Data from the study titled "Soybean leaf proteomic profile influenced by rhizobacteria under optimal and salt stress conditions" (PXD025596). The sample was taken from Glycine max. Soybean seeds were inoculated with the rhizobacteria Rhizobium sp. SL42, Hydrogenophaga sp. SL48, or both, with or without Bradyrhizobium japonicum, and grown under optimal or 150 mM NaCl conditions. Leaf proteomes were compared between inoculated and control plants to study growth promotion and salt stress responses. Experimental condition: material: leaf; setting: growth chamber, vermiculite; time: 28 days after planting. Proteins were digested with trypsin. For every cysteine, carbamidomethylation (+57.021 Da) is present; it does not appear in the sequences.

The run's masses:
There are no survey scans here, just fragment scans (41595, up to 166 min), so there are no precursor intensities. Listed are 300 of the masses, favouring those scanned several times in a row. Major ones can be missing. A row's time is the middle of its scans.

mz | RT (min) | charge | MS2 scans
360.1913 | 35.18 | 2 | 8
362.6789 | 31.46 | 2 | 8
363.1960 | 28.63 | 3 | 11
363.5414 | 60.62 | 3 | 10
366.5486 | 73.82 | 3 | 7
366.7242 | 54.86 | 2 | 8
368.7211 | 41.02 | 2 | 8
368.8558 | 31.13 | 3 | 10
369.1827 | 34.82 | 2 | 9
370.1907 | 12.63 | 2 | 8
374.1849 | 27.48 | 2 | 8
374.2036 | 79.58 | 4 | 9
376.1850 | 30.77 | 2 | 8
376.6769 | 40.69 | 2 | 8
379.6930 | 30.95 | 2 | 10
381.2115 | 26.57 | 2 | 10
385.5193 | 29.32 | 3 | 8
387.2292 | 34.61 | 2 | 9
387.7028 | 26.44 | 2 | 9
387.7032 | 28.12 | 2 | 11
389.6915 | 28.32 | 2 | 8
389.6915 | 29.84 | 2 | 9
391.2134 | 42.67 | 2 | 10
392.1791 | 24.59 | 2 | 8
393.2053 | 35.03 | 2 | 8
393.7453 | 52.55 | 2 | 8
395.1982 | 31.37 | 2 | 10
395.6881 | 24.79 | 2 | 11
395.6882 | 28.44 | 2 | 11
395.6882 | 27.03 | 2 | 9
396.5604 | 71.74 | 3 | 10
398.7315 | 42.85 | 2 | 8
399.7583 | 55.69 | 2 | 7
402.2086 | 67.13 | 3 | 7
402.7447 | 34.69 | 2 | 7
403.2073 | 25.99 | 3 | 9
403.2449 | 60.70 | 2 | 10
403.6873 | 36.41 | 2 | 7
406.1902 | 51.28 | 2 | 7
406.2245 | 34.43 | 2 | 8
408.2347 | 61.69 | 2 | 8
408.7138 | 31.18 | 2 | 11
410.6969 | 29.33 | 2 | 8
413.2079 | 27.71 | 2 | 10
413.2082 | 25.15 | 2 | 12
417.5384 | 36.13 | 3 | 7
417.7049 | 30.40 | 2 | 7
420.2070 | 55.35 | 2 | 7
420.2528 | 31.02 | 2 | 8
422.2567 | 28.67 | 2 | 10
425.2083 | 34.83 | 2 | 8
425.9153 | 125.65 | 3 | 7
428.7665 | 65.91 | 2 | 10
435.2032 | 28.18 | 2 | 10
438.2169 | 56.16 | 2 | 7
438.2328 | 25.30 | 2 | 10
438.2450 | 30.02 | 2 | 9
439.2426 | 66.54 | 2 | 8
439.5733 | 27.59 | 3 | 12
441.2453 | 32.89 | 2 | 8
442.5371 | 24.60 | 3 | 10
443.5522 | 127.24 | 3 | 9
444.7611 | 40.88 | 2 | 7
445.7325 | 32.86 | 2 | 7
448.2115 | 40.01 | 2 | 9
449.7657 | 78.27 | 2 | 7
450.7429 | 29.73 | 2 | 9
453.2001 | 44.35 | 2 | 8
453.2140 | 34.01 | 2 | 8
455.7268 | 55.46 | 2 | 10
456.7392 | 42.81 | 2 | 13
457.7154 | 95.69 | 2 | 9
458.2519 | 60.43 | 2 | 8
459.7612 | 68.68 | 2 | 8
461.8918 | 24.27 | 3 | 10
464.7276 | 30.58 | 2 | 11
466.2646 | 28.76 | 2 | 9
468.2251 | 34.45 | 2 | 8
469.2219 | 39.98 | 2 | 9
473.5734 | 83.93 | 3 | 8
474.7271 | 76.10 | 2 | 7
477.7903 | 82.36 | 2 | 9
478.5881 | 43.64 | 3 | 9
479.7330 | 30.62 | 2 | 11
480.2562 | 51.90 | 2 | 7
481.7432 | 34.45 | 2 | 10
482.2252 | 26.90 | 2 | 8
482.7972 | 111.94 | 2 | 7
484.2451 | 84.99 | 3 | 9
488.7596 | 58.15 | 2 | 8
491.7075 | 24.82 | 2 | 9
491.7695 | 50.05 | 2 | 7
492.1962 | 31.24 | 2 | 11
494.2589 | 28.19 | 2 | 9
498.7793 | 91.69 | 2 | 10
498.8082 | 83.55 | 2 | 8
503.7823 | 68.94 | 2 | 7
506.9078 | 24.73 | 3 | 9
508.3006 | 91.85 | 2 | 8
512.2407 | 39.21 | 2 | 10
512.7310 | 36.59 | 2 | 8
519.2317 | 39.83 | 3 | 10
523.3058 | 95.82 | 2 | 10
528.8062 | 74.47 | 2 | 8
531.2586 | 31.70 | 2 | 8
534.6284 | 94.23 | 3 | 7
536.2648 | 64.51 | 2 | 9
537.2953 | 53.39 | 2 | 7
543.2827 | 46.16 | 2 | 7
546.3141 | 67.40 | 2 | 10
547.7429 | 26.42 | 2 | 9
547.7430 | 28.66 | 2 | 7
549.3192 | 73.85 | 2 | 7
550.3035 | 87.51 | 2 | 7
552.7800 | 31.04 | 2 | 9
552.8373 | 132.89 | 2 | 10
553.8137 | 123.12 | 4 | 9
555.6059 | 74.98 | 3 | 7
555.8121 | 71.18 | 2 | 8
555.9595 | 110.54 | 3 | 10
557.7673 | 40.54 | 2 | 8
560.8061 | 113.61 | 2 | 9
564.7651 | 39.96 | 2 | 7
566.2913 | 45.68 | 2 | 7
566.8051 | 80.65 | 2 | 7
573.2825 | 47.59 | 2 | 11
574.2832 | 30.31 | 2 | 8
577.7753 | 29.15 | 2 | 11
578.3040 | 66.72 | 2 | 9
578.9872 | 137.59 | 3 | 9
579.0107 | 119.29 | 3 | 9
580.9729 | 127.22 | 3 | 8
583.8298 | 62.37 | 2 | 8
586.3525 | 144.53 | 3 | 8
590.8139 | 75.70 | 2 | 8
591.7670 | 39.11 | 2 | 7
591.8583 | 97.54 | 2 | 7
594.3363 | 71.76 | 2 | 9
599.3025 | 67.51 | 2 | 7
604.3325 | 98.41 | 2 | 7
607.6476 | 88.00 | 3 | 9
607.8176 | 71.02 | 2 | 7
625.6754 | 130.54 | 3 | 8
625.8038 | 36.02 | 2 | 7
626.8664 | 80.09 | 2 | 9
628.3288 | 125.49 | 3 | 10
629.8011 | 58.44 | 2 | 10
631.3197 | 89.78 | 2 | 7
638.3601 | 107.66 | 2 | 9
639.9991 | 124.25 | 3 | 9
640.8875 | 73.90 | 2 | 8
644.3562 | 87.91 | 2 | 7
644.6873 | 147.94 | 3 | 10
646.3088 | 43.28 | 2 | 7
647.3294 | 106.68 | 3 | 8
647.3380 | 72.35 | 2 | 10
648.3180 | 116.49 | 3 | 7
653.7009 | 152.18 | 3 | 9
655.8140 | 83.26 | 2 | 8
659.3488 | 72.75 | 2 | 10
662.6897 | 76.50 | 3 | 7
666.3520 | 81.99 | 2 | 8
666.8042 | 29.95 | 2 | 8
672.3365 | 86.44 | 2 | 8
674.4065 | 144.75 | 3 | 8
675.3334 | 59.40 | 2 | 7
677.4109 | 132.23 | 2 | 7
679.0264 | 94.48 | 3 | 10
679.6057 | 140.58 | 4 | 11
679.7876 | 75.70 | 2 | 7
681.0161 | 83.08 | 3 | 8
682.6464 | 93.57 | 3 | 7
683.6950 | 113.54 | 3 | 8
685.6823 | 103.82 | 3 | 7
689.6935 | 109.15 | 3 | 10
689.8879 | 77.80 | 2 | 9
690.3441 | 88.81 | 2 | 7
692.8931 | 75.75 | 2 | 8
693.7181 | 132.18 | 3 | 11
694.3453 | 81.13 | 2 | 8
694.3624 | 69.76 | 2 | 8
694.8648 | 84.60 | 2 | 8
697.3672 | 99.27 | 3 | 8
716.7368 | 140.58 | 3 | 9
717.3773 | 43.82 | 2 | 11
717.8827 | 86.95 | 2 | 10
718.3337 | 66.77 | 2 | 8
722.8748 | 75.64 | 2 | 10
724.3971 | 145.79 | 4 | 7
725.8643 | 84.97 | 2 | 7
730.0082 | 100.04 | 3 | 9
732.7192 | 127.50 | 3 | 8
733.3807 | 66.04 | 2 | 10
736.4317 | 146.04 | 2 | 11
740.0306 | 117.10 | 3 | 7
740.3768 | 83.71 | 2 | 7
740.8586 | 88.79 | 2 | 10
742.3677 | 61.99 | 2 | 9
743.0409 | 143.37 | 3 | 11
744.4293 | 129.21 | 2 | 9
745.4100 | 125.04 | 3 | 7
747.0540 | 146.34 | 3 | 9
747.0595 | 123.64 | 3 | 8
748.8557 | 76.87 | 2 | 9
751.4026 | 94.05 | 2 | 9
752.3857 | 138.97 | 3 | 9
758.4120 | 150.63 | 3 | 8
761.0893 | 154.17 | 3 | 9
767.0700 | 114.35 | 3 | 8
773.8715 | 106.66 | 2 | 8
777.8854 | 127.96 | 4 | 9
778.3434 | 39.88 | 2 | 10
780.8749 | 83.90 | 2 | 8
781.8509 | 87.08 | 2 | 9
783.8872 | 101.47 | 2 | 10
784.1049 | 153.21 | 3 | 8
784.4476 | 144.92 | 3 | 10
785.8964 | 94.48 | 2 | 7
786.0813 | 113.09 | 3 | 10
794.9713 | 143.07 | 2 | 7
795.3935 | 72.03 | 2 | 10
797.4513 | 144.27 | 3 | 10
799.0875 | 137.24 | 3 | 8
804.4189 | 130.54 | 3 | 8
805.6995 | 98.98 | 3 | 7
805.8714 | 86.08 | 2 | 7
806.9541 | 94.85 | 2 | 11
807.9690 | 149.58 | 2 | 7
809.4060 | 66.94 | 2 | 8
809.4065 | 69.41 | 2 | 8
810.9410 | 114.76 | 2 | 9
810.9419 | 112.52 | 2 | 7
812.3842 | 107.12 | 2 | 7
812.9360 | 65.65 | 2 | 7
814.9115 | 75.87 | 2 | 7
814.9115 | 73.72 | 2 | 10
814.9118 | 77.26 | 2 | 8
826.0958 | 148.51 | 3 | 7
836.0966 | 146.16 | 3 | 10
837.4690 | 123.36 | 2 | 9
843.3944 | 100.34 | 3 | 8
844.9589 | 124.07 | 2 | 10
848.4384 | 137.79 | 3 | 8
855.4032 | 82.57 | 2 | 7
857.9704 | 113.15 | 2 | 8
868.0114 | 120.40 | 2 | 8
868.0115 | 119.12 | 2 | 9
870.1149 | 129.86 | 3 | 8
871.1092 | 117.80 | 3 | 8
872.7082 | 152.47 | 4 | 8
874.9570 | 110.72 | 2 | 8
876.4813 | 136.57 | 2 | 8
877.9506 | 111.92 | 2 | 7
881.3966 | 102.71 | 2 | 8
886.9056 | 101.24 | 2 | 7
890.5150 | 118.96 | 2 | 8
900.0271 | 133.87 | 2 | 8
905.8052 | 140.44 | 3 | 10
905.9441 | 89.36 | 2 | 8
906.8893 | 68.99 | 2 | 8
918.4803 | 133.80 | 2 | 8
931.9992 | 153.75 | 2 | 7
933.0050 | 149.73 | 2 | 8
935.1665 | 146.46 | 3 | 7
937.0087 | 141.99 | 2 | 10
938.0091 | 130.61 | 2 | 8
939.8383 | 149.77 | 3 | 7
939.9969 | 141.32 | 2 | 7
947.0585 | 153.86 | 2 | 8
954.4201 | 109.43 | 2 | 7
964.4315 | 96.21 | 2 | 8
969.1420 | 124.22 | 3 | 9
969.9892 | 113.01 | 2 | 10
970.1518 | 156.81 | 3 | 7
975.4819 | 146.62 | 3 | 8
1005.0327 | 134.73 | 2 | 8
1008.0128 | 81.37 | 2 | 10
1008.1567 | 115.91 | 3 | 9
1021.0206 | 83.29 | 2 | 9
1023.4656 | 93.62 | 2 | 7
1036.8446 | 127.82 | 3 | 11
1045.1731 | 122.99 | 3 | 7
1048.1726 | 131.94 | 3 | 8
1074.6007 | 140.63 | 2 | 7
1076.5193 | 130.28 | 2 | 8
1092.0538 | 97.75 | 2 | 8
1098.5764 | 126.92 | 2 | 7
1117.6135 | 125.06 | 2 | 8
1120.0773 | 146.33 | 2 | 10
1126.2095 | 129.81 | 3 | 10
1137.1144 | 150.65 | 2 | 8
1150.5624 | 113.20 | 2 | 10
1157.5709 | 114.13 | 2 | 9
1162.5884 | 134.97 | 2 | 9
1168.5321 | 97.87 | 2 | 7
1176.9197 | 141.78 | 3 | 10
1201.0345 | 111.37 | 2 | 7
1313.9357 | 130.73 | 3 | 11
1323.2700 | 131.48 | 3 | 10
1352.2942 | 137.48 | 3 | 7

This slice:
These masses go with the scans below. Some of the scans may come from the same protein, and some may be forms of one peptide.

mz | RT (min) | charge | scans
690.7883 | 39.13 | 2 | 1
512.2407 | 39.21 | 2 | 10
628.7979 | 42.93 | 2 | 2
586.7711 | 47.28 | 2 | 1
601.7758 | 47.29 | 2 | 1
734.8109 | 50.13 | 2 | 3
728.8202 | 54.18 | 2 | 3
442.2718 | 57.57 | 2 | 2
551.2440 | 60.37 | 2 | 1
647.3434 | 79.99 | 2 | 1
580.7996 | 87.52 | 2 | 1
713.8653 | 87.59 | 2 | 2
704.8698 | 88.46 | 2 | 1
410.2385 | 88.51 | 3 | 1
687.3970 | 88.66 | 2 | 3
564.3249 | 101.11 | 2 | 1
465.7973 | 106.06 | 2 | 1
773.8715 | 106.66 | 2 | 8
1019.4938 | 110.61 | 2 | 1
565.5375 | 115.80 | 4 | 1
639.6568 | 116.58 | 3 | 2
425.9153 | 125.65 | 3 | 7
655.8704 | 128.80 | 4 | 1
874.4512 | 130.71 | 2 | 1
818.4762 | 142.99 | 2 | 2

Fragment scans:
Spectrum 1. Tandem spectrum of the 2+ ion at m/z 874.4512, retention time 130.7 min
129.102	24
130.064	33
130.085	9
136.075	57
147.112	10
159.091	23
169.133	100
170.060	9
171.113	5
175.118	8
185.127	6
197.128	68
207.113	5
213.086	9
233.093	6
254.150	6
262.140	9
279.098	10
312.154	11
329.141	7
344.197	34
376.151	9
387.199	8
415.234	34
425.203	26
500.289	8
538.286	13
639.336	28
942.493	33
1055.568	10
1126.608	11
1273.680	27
Annotation:
* 147.11 = y1 +K
* 262.14 = y2 +D
* 425.20 = y3 +Y
* 538.29 = y4 +I
* 639.34 = y5 +T
* 942.49 = y8 +GFV
* 1055.57 = y9 +L
* 1126.61 = y10 +A
* 1273.68 = y11 +F
* 279.10 = b2 +YD
* 376.15 = b3 +P
* 129.10 = y1-H2O
* 130.09 = y1-NH3
* 312.15 = internal-DPV
* 344.20 = internal-PVF
* 415.23 = internal-PVFA
* 136.08 = imm(Y)
Rank 1: YDPVFALGFVTIYDK
Estimated probability: 0.99

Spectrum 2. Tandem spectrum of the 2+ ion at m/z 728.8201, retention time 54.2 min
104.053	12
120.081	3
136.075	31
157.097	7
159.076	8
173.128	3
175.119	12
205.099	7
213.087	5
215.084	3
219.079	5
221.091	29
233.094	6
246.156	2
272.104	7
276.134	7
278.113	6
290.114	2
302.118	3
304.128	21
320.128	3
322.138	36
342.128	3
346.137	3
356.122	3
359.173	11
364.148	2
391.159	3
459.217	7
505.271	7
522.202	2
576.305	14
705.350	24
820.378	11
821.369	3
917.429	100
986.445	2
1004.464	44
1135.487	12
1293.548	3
Annotation:
* 175.12 = y1 +R
* 246.16 = y2 +A
* 505.27 = y5 +STA
* 576.31 = y6 +A
* 705.35 = y7 +E
* 820.38 = y8 +D
* 917.43 = y9 +P
* 459.22 = y9^2+
* 1004.46 = y10 +S
* 1135.49 = y11 +M
* 221.09 = b2 +YG
* 322.14 = b3 +T
* 986.45 = y10-H2O
* 304.13 = b3-H2O
* 522.20 = b5-H2O
* 159.08 = internal-GT
* 205.10 = internal-TM-CO
* 213.09 = internal-PD
* 215.08 = internal-TM-H2O
* 219.08 = internal-MS
* 233.09 = internal-TM
* 272.10 = internal-GTM-H2O
* 290.11 = internal-GTM
* 302.12 = internal-TMS-H2O
* 320.13 = internal-TMS
* 342.13 = internal-PDE
* 104.05 = imm(M)
* 136.08 = imm(Y)
Rank 1: YGTMSPDEASTAAR
Estimated probability: 0.99

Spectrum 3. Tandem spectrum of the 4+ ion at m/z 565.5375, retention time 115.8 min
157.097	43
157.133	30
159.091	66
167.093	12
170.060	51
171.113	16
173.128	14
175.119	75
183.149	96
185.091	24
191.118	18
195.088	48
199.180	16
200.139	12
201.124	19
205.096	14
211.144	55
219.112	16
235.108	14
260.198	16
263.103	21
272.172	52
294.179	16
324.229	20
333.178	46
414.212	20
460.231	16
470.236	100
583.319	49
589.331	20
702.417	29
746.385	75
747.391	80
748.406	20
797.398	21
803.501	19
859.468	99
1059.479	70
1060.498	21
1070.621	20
Annotation:
* 333.18 = y3 +GEK
* 167.09 = y3^2+
* 470.24 = y4 +H
* 583.32 = y5 +I
* 746.39 = y6 +Y
* 859.47 = y7 +L
* 185.09 = b2 +SP
* 797.40 = b8
* 1059.48 = b10 +FD
* 460.23 = b5-H2O
* 157.10 = a2
* 324.23 = internal-PLL
* 414.21 = internal-YIH
Rank 1: SPVGHFTAFDMPLLYIHGEK
Estimated probability: 0.90

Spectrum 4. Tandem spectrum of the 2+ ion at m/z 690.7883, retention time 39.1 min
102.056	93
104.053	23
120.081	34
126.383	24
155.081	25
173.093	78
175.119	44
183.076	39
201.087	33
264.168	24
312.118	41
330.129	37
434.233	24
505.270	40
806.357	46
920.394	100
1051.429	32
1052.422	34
Annotation:
* 175.12 = y1 +R
* 434.23 = y4 +TAS
* 505.27 = y5 +A
* 806.36 = y8 +GDE
* 920.39 = y9 +N
* 1051.43 = y10 +M
* 201.09 = b2 +EA
* 330.13 = b3 +E
* 183.08 = b2-H2O
* 312.12 = b3-H2O
* 102.06 = a1
* 173.09 = a2
* 104.05 = imm(M)
Rank 1: EAEMNGDEATASR
Estimated probability: 0.99

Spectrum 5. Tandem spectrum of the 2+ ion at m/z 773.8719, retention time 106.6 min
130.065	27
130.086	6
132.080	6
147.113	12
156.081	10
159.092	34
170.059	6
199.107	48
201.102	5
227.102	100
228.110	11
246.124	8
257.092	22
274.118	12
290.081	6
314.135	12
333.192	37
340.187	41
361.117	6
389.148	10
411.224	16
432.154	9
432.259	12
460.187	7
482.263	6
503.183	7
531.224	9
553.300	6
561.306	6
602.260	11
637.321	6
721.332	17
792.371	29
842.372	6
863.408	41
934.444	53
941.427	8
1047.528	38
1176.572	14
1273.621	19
Annotation:
* 147.11 = y1 +K
* 333.19 = y2 +W
* 432.26 = y3 +V
* 561.31 = y4 +E
* 721.33 = y5 +C
* 792.37 = y6 +A
* 863.41 = y7 +A
* 934.44 = y8 +A
* 1047.53 = y9 +L
* 1176.57 = y10 +E
* 1273.62 = y11 +P
* 637.32 = y11^2+
* 274.12 = b2 +WS
* 130.09 = y1-NH3
* 246.12 = a2
* 199.11 = internal-PE-CO
* 227.10 = internal-PE
* 290.08 = internal-CE
* 314.14 = internal-SPE
* 340.19 = internal-PEL
* 361.12 = internal-ACE
* 389.15 = internal-CEV
* 411.22 = internal-PELA
* 432.15 = internal-AACE
* 460.19 = internal-ACEV
* 482.26 = internal-PELAA
* 553.30 = internal-PELAAA
* 159.09 = imm(W)
Rank 1: WSPELAAACEVWK
Estimated probability: 0.99

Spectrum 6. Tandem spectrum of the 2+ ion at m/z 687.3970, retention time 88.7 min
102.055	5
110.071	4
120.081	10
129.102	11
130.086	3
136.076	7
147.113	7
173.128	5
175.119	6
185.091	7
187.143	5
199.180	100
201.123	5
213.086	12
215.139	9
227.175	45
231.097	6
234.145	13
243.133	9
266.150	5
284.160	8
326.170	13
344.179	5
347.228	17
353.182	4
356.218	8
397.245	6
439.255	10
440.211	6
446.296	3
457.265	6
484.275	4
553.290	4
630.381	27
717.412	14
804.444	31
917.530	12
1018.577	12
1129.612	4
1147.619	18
Annotation:
* 147.11 = y1 +K
* 234.15 = y2 +S
* 347.23 = y3 +L
* 446.30 = y4 +V
* 630.38 = y6 +PS
* 717.41 = y7 +S
* 804.44 = y8 +S
* 917.53 = y9 +L
* 1018.58 = y10 +T
* 1147.62 = y11 +E
* 227.18 = b2 +LI
* 356.22 = b3 +E
* 457.27 = b4 +T
* 129.10 = y1-H2O
* 130.09 = y1-NH3
* 1129.61 = y11-H2O
* 439.26 = b4-H2O
* 199.18 = a2
* 173.13 = internal-LS-CO
* 185.09 = internal-SP
* 187.14 = internal-TL-CO
* 201.12 = internal-LS
* 213.09 = internal-ET-H2O
* 215.14 = internal-TL
* 231.10 = internal-ET
* 243.13 = internal-IE
* 266.15 = internal-PSV-H2O
* 284.16 = internal-PSV
* 326.17 = internal-IET-H2O
* 344.18 = internal-IET
* 397.25 = internal-PSVL
* 484.28 = internal-PSVLS
* 102.06 = imm(E)
Rank 1: LIETLSSPSVLSK
Estimated probability: 0.99

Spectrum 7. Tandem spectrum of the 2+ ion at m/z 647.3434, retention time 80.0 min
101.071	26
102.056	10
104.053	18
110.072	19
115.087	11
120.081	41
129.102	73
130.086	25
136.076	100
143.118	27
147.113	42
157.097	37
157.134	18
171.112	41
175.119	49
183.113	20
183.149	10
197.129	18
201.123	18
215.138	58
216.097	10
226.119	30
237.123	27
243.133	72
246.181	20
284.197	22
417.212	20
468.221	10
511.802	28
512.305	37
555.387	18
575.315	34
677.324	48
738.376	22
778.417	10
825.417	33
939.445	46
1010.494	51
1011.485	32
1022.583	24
Annotation:
* 175.12 = y1 +R
* 575.32 = y5
* 738.38 = y6 +Y
* 825.42 = y7 +S
* 939.45 = y8 +N
* 1010.49 = y9 +A
* 171.11 = b2 +IG
* 284.20 = b3 +I
* 143.12 = a2
* 102.06 = imm(E)
* 136.08 = imm(Y)
Rank 1: IGIANSYSLAER
Estimated probability: 0.99

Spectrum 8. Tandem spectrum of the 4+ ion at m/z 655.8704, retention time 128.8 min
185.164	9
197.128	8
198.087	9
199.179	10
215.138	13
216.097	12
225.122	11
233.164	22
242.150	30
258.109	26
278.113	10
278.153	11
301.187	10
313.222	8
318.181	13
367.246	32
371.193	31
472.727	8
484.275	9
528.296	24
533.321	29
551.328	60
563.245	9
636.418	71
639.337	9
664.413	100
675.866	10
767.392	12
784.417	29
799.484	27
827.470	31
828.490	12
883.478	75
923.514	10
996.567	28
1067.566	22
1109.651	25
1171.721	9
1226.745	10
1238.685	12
Annotation:
* 278.15 = y2 +MK
* 528.30 = y4 +HL
* 784.42 = y6 +QQ
* 883.48 = y7 +V
* 996.57 = y8 +I
* 1109.65 = y9 +L
* 1238.69 = y10 +E
* 367.25 = b3 +RPI
* 551.33 = b5 +PS
* 664.41 = b6 +I
* 827.47 = b7 +Y
* 767.39 = y6-NH3
* 533.32 = b5-H2O
* 923.51 = b8-H2O
* 636.42 = a6
* 799.48 = a7
* 198.09 = internal-NT-H2O
* 216.10 = internal-NT
* 242.15 = internal-LQ
* 258.11 = internal-QE
* 278.11 = internal-YN
* 371.19 = internal-LQE
* 484.28 = internal-LQEL
Rank 1: RPIPSIYNTVLQELIVQQHLMK
Estimated probability: 0.99

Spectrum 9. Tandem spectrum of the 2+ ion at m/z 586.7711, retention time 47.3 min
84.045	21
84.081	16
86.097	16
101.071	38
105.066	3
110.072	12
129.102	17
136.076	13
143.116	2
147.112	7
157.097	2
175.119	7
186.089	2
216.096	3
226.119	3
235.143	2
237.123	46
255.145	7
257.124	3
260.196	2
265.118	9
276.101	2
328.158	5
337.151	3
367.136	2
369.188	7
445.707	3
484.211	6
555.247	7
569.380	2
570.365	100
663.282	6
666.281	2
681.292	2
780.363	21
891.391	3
Annotation:
* 255.15 = y2 +HV
* 369.19 = y4 +GG
* 484.21 = y5 +D
* 555.25 = y6 +A
* 780.36 = y8 +PQ
* 265.12 = b2 +TY
* 666.28 = y7-NH3
* 891.39 = y9-NH3
* 445.71 = y9-H2O^2+
* 237.12 = a2
* 367.14 = internal-DGGH
* 84.05 = imm(Q-NH3)
* 101.07 = imm(Q)
* 110.07 = imm(H)
* 136.08 = imm(Y)
Rank 1: TYQPQADGGHV
Estimated probability: 0.99

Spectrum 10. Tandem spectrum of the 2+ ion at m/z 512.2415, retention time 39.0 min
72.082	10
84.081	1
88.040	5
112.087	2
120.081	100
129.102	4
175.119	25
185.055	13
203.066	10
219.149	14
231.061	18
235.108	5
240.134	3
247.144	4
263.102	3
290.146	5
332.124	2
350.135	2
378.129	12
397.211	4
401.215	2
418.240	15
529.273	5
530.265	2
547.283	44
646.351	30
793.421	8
Annotation:
* 175.12 = y1 +R
* 290.15 = y2 +D
* 418.24 = y3 +K
* 547.28 = y4 +E
* 646.35 = y5 +V
* 793.42 = y6 +F
* 397.21 = y6^2+
* 231.06 = b2 +DD
* 378.13 = b3 +F
* 401.22 = y3-NH3
* 529.27 = y4-H2O
* 88.04 = a1
* 203.07 = a2
* 350.14 = a3
* 219.15 = internal-FV-CO
* 235.11 = internal-DF-CO
* 247.14 = internal-FV
* 263.10 = internal-DF
* 72.08 = imm(V)
* 84.08 = imm(K-NH3)
* 112.09 = imm(R-NH3)
* 120.08 = imm(F)
Rank 1: DDFVEKDR
Estimated probability: 0.99

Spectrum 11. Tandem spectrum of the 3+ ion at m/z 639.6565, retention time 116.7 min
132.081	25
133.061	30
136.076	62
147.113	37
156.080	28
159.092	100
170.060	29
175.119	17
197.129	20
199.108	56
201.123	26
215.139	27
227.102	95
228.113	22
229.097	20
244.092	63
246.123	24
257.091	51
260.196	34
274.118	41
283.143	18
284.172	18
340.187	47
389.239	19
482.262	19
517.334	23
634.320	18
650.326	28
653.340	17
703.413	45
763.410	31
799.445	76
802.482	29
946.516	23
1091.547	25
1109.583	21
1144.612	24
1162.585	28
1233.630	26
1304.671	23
Against scan 5, this peptide measures about 370.22 Da heavier. Shared peaks include that scan's b2 and y1. Shifted by that mass: that scan's y2 to 703.41 (y5 here), y3 to 802.48 (y6 here), y5 to 1091.55 (y8 here), y6 to 1162.59 (y9 here), y7 to 1233.63 (y10 here).
Annotation:
* 147.11 = y1 +K
* 260.20 = y2 +I
* 389.24 = y3 +E
* 517.33 = y4 +K
* 703.41 = y5 +W
* 802.48 = y6 +V
* 1091.55 = y8 +CE
* 1162.59 = y9 +A
* 1233.63 = y10 +A
* 1304.67 = y11 +A
* 274.12 = b2 +WS
* 246.12 = a2
* 340.19 = internal-PEL
* 482.26 = internal-PELAA
* 159.09 = imm(W)
Rank 1: WSPELAAACEVWKEIK
Estimated probability: 0.99

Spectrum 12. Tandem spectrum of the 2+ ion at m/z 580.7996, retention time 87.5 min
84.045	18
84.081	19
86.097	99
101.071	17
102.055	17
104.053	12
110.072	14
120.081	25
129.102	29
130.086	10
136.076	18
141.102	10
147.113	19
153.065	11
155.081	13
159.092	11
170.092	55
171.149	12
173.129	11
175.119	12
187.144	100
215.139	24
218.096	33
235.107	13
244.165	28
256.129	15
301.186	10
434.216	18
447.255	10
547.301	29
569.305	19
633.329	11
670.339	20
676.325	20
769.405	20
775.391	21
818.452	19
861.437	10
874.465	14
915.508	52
Annotation:
* 175.12 = y1 +R
* 434.22 = y4 +AMG
* 547.30 = y5 +I
* 818.45 = y8 +GTI
* 915.51 = y9 +P
* 218.10 = a2
* 256.13 = internal-PGT
* 86.10 = imm(L/I)
* 104.05 = imm(M)
Rank 1: NMPGTIIAMGR
Estimated probability: 0.99
Probable co-eluting peptide: KDSPLEVVVVNDSGGVK/3 at m/z 581.32, with y1 147.11, y5 447.26, b6 670.34, y7 676.33, b7 769.41, y8 775.39, y9 874.47

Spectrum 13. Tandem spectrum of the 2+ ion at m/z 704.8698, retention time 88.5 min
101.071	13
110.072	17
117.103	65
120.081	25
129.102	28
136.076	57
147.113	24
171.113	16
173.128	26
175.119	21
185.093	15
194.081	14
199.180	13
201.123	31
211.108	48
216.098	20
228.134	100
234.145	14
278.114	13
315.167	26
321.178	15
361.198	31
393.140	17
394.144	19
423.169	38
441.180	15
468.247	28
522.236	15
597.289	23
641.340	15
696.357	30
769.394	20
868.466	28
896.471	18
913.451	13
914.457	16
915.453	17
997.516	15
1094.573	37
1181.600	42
Annotation:
* 147.11 = y1 +K
* 234.15 = y2 +S
* 321.18 = y3 +S
* 468.25 = y4 +F
* 597.29 = y5 +E
* 696.36 = y6 +V
* 896.47 = y8 +SL
* 997.52 = y9 +T
* 1094.57 = y10 +P
* 1181.60 = y11 +S
* 228.13 = b2 +VQ
* 315.17 = b3 +S
* 129.10 = y1-H2O
* 211.11 = b2-NH3
* 173.13 = internal-SL-CO
* 185.09 = internal-SP
* 201.12 = internal-SL
* 216.10 = internal-QS
* 101.07 = imm(Q)
* 120.08 = imm(F)
Rank 1: VQSPTSLVEFSSK
Estimated probability: 0.99

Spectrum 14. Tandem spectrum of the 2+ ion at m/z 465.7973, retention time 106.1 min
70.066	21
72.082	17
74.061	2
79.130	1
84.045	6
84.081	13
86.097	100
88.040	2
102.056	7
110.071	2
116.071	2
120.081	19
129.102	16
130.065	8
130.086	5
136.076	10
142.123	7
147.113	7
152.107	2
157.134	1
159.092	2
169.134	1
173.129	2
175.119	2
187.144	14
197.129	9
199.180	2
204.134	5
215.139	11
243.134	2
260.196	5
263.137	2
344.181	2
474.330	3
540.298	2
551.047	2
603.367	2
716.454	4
Annotation:
* 147.11 = y1 +K
* 260.20 = y2 +L
* 474.33 = y4 +TL
* 603.37 = y5 +E
* 716.45 = y6 +L
* 215.14 = b2 +LT
* 129.10 = y1-H2O
* 130.09 = y1-NH3
* 197.13 = b2-H2O
* 540.30 = b5-H2O
* 187.14 = a2
* 243.13 = internal-LE
* 344.18 = internal-TLE
* 74.06 = imm(T)
* 84.05 = imm(E-H2O)
* 84.08 = imm(K-NH3)
* 86.10 = imm(L/I)
* 102.06 = imm(E)
Rank 1: LTLETLLK
Estimated probability: 0.99

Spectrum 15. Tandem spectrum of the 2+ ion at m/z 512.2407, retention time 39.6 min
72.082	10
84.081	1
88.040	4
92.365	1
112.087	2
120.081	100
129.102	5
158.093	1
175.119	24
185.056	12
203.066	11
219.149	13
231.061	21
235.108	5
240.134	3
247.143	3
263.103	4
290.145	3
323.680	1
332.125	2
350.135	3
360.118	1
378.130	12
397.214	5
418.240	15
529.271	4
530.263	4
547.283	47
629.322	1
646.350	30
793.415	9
The same precursor as scan 10. The peaks in common include that scan's b3, y1, y2, y3, y4, y5, y6 and y6^2+.
Annotation:
* 175.12 = y1 +R
* 290.15 = y2 +D
* 418.24 = y3 +K
* 547.28 = y4 +E
* 646.35 = y5 +V
* 323.68 = y5^2+
* 793.42 = y6 +F
* 397.21 = y6^2+
* 231.06 = b2 +DD
* 378.13 = b3 +F
* 158.09 = y1-NH3
* 529.27 = y4-H2O
* 629.32 = y5-NH3
* 360.12 = b3-H2O
* 88.04 = a1
* 203.07 = a2
* 350.14 = a3
* 219.15 = internal-FV-CO
* 235.11 = internal-DF-CO
* 247.14 = internal-FV
* 263.10 = internal-DF
* 72.08 = imm(V)
* 84.08 = imm(K-NH3)
* 112.09 = imm(R-NH3)
* 120.08 = imm(F)
Rank 1: DDFVEKDR
Estimated probability: 0.99

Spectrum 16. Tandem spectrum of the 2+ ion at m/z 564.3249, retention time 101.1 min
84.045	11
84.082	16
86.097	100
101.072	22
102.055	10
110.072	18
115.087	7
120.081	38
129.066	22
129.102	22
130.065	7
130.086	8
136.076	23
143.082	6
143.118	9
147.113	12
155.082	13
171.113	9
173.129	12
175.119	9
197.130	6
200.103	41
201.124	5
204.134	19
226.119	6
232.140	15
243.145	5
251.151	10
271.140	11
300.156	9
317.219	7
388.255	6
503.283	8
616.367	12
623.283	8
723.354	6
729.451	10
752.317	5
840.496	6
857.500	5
Annotation:
* 147.11 = y1 +K
* 204.13 = y2 +G
* 317.22 = y3 +I
* 388.26 = y4 +A
* 503.28 = y5 +D
* 616.37 = y6 +L
* 729.45 = y7 +I
* 129.07 = b2 +GA
* 200.10 = b3 +A
* 271.14 = b4 +A
* 129.10 = y1-H2O
* 130.09 = y1-NH3
* 101.07 = a2
* 243.15 = a4
* 115.09 = internal-AA-CO
* 143.08 = internal-AA
* 143.12 = internal-IG-CO
* 171.11 = internal-IG
* 300.16 = internal-LDA
* 84.05 = imm(Q-NH3)
* 84.08 = imm(K-NH3)
* 86.10 = imm(L/I)
Rank 1: GAAAQILDAIGK
Estimated probability: 0.99

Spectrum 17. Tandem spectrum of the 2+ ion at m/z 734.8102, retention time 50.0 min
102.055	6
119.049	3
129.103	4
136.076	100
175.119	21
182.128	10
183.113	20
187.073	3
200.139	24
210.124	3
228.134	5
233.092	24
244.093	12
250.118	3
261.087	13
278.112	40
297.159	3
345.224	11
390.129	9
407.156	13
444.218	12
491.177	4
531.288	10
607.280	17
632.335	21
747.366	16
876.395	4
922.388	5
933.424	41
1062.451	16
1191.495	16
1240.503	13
Annotation:
* 175.12 = y1 +R
* 345.22 = y3 +GL
* 531.29 = y5 +GE
* 632.34 = y6 +T
* 747.37 = y7 +D
* 876.40 = y8 +E
* 933.42 = y9 +G
* 278.11 = b2 +YN
* 407.16 = b3 +E
* 261.09 = b2-NH3
* 390.13 = b3-NH3
* 250.12 = a2
* 244.09 = internal-NE
* 102.06 = imm(E)
* 136.08 = imm(Y)
Rank 1: YNEEGEDTGEGLR
Estimated probability: 0.99

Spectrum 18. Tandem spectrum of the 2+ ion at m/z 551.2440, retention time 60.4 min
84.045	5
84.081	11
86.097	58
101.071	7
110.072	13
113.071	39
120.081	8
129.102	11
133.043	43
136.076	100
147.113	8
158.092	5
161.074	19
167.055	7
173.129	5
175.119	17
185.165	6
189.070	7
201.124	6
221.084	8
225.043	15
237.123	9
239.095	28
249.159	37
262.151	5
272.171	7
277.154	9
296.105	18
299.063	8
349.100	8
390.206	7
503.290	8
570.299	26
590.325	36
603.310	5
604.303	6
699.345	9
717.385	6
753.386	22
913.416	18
Annotation:
* 175.12 = y1 +R
* 262.15 = y2 +S
* 390.21 = y3 +Q
* 503.29 = y4 +L
* 590.33 = y5 +S
* 753.39 = y6 +Y
* 913.42 = y7 +C
* 189.07 = b2 +GM
* 349.10 = b3 +C
* 158.09 = y1-NH3
* 161.07 = a2
* 173.13 = internal-SL-CO
* 201.12 = internal-SL
* 84.05 = imm(Q-NH3)
* 86.10 = imm(L/I)
* 101.07 = imm(Q)
* 133.04 = imm(C(cam))
* 136.08 = imm(Y)
Rank 1: GMCYSLQSR
Estimated probability: 0.99

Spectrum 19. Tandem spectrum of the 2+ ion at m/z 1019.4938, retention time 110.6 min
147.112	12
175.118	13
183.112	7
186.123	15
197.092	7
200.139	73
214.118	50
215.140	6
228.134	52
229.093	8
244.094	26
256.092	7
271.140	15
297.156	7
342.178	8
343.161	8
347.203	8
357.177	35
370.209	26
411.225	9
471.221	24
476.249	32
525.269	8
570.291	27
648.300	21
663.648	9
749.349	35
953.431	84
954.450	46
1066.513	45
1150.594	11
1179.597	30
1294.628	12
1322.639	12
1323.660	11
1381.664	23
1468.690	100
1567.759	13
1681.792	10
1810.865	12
Annotation:
* 175.12 = y1 +R
* 347.20 = y3 +AT
* 476.25 = y4 +E
* 648.30 = y6 +GD
* 749.35 = y7 +T
* 953.43 = y9 +GF
* 1066.51 = y10 +L
* 1179.60 = y11 +I
* 1294.63 = y12 +D
* 1381.66 = y13 +S
* 1468.69 = y14 +S
* 1567.76 = y15 +V
* 1681.79 = y16 +N
* 1810.87 = y17 +E
* 228.13 = b2 +NI
* 357.18 = b3 +E
* 471.22 = b4 +N
* 570.29 = b5 +V
* 954.45 = b9-H2O
* 200.14 = a2
* 186.12 = internal-NV-CO
* 214.12 = internal-NV
* 244.09 = internal-EN
* 343.16 = internal-ENV
Rank 1: NIENVSSDILGFTGDEATR
Estimated probability: 0.99

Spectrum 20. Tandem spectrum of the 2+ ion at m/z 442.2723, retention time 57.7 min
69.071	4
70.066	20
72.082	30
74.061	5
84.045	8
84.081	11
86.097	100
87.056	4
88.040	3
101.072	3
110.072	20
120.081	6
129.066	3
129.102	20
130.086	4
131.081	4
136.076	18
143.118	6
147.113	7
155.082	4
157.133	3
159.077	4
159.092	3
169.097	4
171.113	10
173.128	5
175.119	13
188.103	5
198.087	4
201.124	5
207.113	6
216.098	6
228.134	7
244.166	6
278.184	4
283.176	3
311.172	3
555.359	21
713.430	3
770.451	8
Annotation:
* 175.12 = y1 +R
* 555.36 = y5
* 278.18 = y5^2+
* 713.43 = y7 +GT
* 770.45 = y8 +G
* 171.11 = b2 +IG
* 228.13 = b3 +G
* 311.17 = b4-H2O
* 143.12 = a2
* 131.08 = internal-GT-CO
* 159.08 = internal-GT
* 169.10 = internal-PA
* 198.09 = internal-GGT-H2O
* 216.10 = internal-GGT
* 70.07 = imm(P)
* 72.08 = imm(V)
* 74.06 = imm(T)
* 86.10 = imm(L/I)
Rank 1: IGGTPAVIR
Estimated probability: 0.99

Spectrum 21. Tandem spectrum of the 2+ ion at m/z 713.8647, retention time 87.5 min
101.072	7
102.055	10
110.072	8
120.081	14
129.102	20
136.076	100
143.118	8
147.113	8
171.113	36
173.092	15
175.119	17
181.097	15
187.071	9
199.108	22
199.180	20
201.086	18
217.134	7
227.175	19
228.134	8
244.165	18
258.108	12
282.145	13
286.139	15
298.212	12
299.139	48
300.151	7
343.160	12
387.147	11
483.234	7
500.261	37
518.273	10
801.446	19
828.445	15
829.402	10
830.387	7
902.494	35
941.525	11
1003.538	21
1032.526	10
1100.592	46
Annotation:
* 175.12 = y1 +R
* 801.45 = y7
* 902.49 = y8 +T
* 1003.54 = y9 +T
* 1100.59 = y10 +P
* 299.14 = a2
* 286.14 = internal-TSP
* 102.06 = imm(E)
* 136.08 = imm(Y)
Rank 1: YYPTTSPLSLER
Estimated probability: 0.90

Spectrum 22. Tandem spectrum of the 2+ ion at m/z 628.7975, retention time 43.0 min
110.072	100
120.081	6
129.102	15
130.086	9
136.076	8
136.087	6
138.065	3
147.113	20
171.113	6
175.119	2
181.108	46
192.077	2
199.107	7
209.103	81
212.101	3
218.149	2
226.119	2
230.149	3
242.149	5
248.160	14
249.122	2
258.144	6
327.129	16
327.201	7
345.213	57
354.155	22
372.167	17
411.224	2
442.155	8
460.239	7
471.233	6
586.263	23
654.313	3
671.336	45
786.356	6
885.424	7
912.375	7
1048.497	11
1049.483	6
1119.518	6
Annotation:
* 147.11 = y1 +K
* 248.16 = y2 +T
* 345.21 = y3 +P
* 460.24 = y4 +D
* 671.34 = y6 +PN
* 786.36 = y7 +D
* 885.42 = y8 +V
* 1048.50 = y9 +Y
* 1119.52 = y10 +A
* 209.10 = b2 +HA
* 372.17 = b3 +Y
* 471.23 = b4 +V
* 586.26 = b5 +D
* 912.38 = b8 +PND
* 129.10 = y1-H2O
* 130.09 = y1-NH3
* 230.15 = y2-H2O
* 327.20 = y3-H2O
* 654.31 = y6-NH3
* 354.16 = b3-H2O
* 181.11 = a2
* 171.11 = internal-PT-CO
* 199.11 = internal-PT
* 212.10 = internal-PN
* 327.13 = internal-DPN
* 442.16 = internal-DPND
* 110.07 = imm(H)
* 136.08 = imm(Y)
Rank 1: HAYVDPNDPTK
Estimated probability: 0.99

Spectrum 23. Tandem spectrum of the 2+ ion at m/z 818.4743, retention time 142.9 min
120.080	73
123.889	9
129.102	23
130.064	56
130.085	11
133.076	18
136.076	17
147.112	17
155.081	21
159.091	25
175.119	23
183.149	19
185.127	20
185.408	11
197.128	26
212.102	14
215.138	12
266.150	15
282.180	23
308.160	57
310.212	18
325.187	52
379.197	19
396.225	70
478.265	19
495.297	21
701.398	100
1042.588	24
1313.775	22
Annotation:
* 147.11 = y1 +K
* 701.40 = y6
* 1042.59 = y9 +LDI
* 212.10 = b2 +NP
* 325.19 = b3 +L
* 396.23 = b4 +A
* 495.30 = b5 +V
* 129.10 = y1-H2O
* 130.09 = y1-NH3
* 308.16 = b3-NH3
* 379.20 = b4-NH3
* 478.27 = b5-NH3
* 155.08 = internal-PG
* 185.13 = internal-LA
* 197.13 = internal-TL-H2O
* 215.14 = internal-TL
* 282.18 = internal-PLA
* 159.09 = imm(W)
Rank 1: NPLAVVLDIPGTLWK
Estimated probability: 0.99

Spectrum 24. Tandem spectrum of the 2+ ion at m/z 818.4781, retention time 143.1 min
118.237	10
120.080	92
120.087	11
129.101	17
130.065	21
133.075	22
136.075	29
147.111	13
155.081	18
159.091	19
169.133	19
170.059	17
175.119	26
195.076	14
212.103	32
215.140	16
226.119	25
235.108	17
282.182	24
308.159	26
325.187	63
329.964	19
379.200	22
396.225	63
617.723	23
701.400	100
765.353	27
The same precursor as scan 23 and at about the same time. Recurring here: that scan's b2, b3, b4, y1 and y6.
Annotation:
* 147.11 = y1 +K
* 701.40 = y6
* 212.10 = b2 +NP
* 325.19 = b3 +L
* 396.23 = b4 +A
* 129.10 = y1-H2O
* 195.08 = b2-NH3
* 308.16 = b3-NH3
* 379.20 = b4-NH3
* 155.08 = internal-PG
* 215.14 = internal-TL
* 282.18 = internal-PLA
* 159.09 = imm(W)
Rank 1: NPLAVVLDIPGTLWK
Estimated probability: 0.90

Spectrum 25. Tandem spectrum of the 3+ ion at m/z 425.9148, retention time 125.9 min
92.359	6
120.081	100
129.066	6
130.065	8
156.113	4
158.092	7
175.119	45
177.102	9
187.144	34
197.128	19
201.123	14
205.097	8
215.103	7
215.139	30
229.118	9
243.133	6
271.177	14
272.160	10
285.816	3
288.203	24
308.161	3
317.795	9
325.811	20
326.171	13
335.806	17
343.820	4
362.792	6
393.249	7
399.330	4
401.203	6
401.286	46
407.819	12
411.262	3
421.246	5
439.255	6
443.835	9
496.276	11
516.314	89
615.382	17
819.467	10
Annotation:
* 175.12 = y1 +R
* 288.20 = y2 +L
* 401.29 = y3 +L
* 516.31 = y4 +D
* 615.38 = y5 +V
* 819.47 = y7 +GF
* 243.13 = b2 +EI
* 158.09 = y1-NH3
* 271.18 = y2-NH3
* 326.17 = b3-H2O
* 439.26 = b4-H2O
* 496.28 = b5-H2O
* 215.14 = a2
* 177.10 = internal-GF-CO
* 201.12 = internal-DL-CO
* 205.10 = internal-GF
* 215.10 = internal-VD
* 229.12 = internal-DL
* 272.16 = internal-TLG
* 120.08 = imm(F)
Rank 1: EITLGFVDLLR
Estimated probability: 0.99

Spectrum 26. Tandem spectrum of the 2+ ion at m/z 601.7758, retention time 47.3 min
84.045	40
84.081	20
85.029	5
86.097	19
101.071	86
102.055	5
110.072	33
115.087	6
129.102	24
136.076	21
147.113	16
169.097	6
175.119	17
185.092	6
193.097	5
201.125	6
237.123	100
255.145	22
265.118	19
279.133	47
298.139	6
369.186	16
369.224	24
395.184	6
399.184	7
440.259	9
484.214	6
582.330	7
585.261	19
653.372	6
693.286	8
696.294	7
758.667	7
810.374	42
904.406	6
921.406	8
Annotation:
* 255.15 = y2 +HV
* 369.19 = y4 +GG
* 484.21 = y5 +D
* 585.26 = y6 +T
* 810.37 = y8 +PQ
* 265.12 = b2 +TY
* 696.29 = y7-NH3
* 921.41 = y9-NH3
* 237.12 = a2
* 84.05 = imm(Q-NH3)
* 101.07 = imm(Q)
* 110.07 = imm(H)
* 136.08 = imm(Y)
Rank 1: TYQPQTDGGHV
Estimated probability: 0.99

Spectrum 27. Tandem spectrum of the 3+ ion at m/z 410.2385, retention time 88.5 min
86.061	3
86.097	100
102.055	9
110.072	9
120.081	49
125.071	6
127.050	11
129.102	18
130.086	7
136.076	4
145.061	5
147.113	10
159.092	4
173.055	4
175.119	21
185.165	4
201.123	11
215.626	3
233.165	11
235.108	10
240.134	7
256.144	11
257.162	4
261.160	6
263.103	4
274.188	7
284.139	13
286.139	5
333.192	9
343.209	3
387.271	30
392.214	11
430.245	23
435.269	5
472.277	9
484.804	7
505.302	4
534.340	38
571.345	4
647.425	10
Annotation:
* 147.11 = y1 +K
* 333.19 = y2 +W
* 430.25 = y3 +P
* 215.63 = y3^2+
* 472.28 = b4
* 571.35 = b5 +V
* 129.10 = y1-H2O
* 130.09 = y1-NH3
* 86.10 = imm(L/I)
* 102.06 = imm(E)
* 159.09 = imm(W)
Rank 1: KTELVEVPWK
Estimated probability: 0.90

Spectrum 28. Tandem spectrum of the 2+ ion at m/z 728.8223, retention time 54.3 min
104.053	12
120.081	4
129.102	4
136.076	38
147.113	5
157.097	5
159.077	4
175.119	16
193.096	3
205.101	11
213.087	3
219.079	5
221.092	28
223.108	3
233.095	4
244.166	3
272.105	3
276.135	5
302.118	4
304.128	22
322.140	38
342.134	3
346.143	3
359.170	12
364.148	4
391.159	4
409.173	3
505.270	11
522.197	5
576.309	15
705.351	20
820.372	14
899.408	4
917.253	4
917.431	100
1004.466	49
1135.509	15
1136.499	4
Same precursor as scan 2 and at about the same time. Shared peaks include that scan's y1, y5, y6, y7, y8, y9, y10 and y11.
Annotation:
* 175.12 = y1 +R
* 505.27 = y5
* 576.31 = y6 +A
* 705.35 = y7 +E
* 820.37 = y8 +D
* 917.43 = y9 +P
* 1004.47 = y10 +S
* 1135.51 = y11 +M
* 221.09 = b2 +YG
* 322.14 = b3 +T
* 304.13 = b3-H2O
* 522.20 = b5-H2O
* 193.10 = a2
* 159.08 = internal-GT
* 205.10 = internal-TM-CO
* 213.09 = internal-PD
* 219.08 = internal-MS
* 233.10 = internal-TM
* 104.05 = imm(M)
* 136.08 = imm(Y)
Rank 1: YGTMSPDEASTAAR
Estimated probability: 0.99

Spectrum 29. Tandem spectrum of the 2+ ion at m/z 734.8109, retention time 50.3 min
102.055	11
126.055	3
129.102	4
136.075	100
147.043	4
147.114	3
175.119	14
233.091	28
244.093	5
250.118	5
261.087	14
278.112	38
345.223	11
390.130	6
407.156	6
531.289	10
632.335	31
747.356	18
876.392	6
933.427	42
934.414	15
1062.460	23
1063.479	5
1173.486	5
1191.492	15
The same precursor as scan 17 and at about the same time. Shared peaks include scan 17's b3, y1, y3, y5, y6, y7, y8 and y9.
Annotation:
* 175.12 = y1 +R
* 345.22 = y3 +GL
* 531.29 = y5 +GE
* 632.34 = y6 +T
* 747.36 = y7 +D
* 876.39 = y8 +E
* 933.43 = y9 +G
* 1062.46 = y10 +E
* 1191.49 = y11 +E
* 278.11 = b2 +YN
* 407.16 = b3 +E
* 1173.49 = y11-H2O
* 261.09 = b2-NH3
* 390.13 = b3-NH3
* 250.12 = a2
* 244.09 = internal-NE
* 102.06 = imm(E)
* 136.08 = imm(Y)
Rank 1: YNEEGEDTGEGLR
Estimated probability: 0.99

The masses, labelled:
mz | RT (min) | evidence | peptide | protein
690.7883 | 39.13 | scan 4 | EAEMNGDEATASR | J domain-containing protein (I1JRS4)
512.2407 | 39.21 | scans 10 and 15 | DDFVEKDR | rbcL
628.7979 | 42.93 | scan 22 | HAYVDPNDPTK | GRAM domain-containing protein (C6T2E5)
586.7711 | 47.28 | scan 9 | TYQPQADGGHV | GRAM domain-containing protein (C6T2E5)
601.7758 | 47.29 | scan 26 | TYQPQTDGGHV | a variant or close relative of GRAM domain-containing protein (C6T2E5)
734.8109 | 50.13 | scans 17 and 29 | YNEEGEDTGEGLR | J domain-containing protein (I1JRS4)
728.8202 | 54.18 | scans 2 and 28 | YGTMSPDEASTAAR | WPP domain-containing protein (A0A0R0K7S9)
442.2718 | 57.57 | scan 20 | IGGTPAVIR | dihydroxy-acid dehydratase (I1M137)
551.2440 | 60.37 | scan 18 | GMCYSLQSR | dihydroxy-acid dehydratase (I1M137)
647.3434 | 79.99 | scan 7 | IGIANSYSLAER | Mce/MlaD domain-containing protein (I1LWB0)
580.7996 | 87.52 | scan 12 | NMPGTIIAMGR | dihydroxy-acid dehydratase (I1M137)
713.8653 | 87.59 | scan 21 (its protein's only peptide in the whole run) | YYPTTSPLSLER | Glutathione peroxidase (I1KP95) (rests on one peptide)
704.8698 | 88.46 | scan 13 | VQSPTSLVEFSSK | Protein THYLAKOID FORMATION1, chloroplastic (I1M3X9)
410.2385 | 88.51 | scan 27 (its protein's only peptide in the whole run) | KTELVEVPWK | AMP-dependent synthetase/ligase domain-containing protein (K7N1D8) (rests on one peptide)
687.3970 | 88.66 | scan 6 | LIETLSSPSVLSK | WPP domain-containing protein (A0A0R0K7S9)
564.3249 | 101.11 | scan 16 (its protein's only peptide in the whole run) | GAAAQILDAIGK | BRO1 domain-containing protein (A0A0R0EKG7) (rests on one peptide)
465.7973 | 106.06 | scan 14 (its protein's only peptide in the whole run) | LTLETLLK | Nitrate reductase (I1MAM4) (rests on one peptide)
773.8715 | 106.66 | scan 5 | WSPELAAACEVWK | rbcL
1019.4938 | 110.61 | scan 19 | NIENVSSDILGFTGDEATR | Mce/MlaD domain-containing protein (I1LWB0)
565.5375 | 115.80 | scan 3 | SPVGHFTAFDMPLLYIHGEK | GRAM domain-containing protein (C6T2E5)
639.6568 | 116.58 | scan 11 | WSPELAAACEVWKEIK | rbcL
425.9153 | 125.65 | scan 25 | EITLGFVDLLR | rbcL
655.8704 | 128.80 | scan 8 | RPIPSIYNTVLQELIVQQHLMK | Protein THYLAKOID FORMATION1, chloroplastic (I1M3X9)
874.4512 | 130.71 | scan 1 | YDPVFALGFVTIYDK | Protein THYLAKOID FORMATION1, chloroplastic (I1M3X9)
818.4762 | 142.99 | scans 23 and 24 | NPLAVVLDIPGTLWK | Mce/MlaD domain-containing protein (I1LWB0)

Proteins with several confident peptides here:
- Scans 1, 8 and 13: 3 peptides of Protein THYLAKOID FORMATION1, chloroplastic (LOC100796767, I1M3X9). These scans cover residues 85-106, 113-127 and 169-181 of its 297 residues.
- Scans 2, 6 and 28: 2 peptides of WPP domain-containing protein (LOC100782080, A0A0R0K7S9). These scans cover residues 57-69 and 71-84 of its 161 residues.
- Scans 3, 9, 22 and 26: 4 peptides of GRAM domain-containing protein (LOC100500660, C6T2E5) or of its close relatives.
- Scans 4, 17 and 29: 2 peptides of J domain-containing protein (LOC100805399, I1JRS4). These scans cover residues 88-100 and 205-217 of its 282 residues.
- Scans 5, 10, 11, 15 and 25: 4 peptides of Ribulose bisphosphate carboxylase large chain (rbcL, P27066). These scans cover residues 340-358 and 451-466 of its 475 residues.
- Scans 7, 19, 23 and 24: 3 peptides of Mce/MlaD domain-containing protein (LOC100792380, I1LWB0). These scans cover residues 66-80, 259-270 and 351-369 of its 383 residues.
- Scans 12, 18 and 20: 3 peptides of dihydroxy-acid dehydratase (GLYMA_13G207900, I1M137). These scans cover residues 133-141, 169-179 and 364-372 of its 601 residues.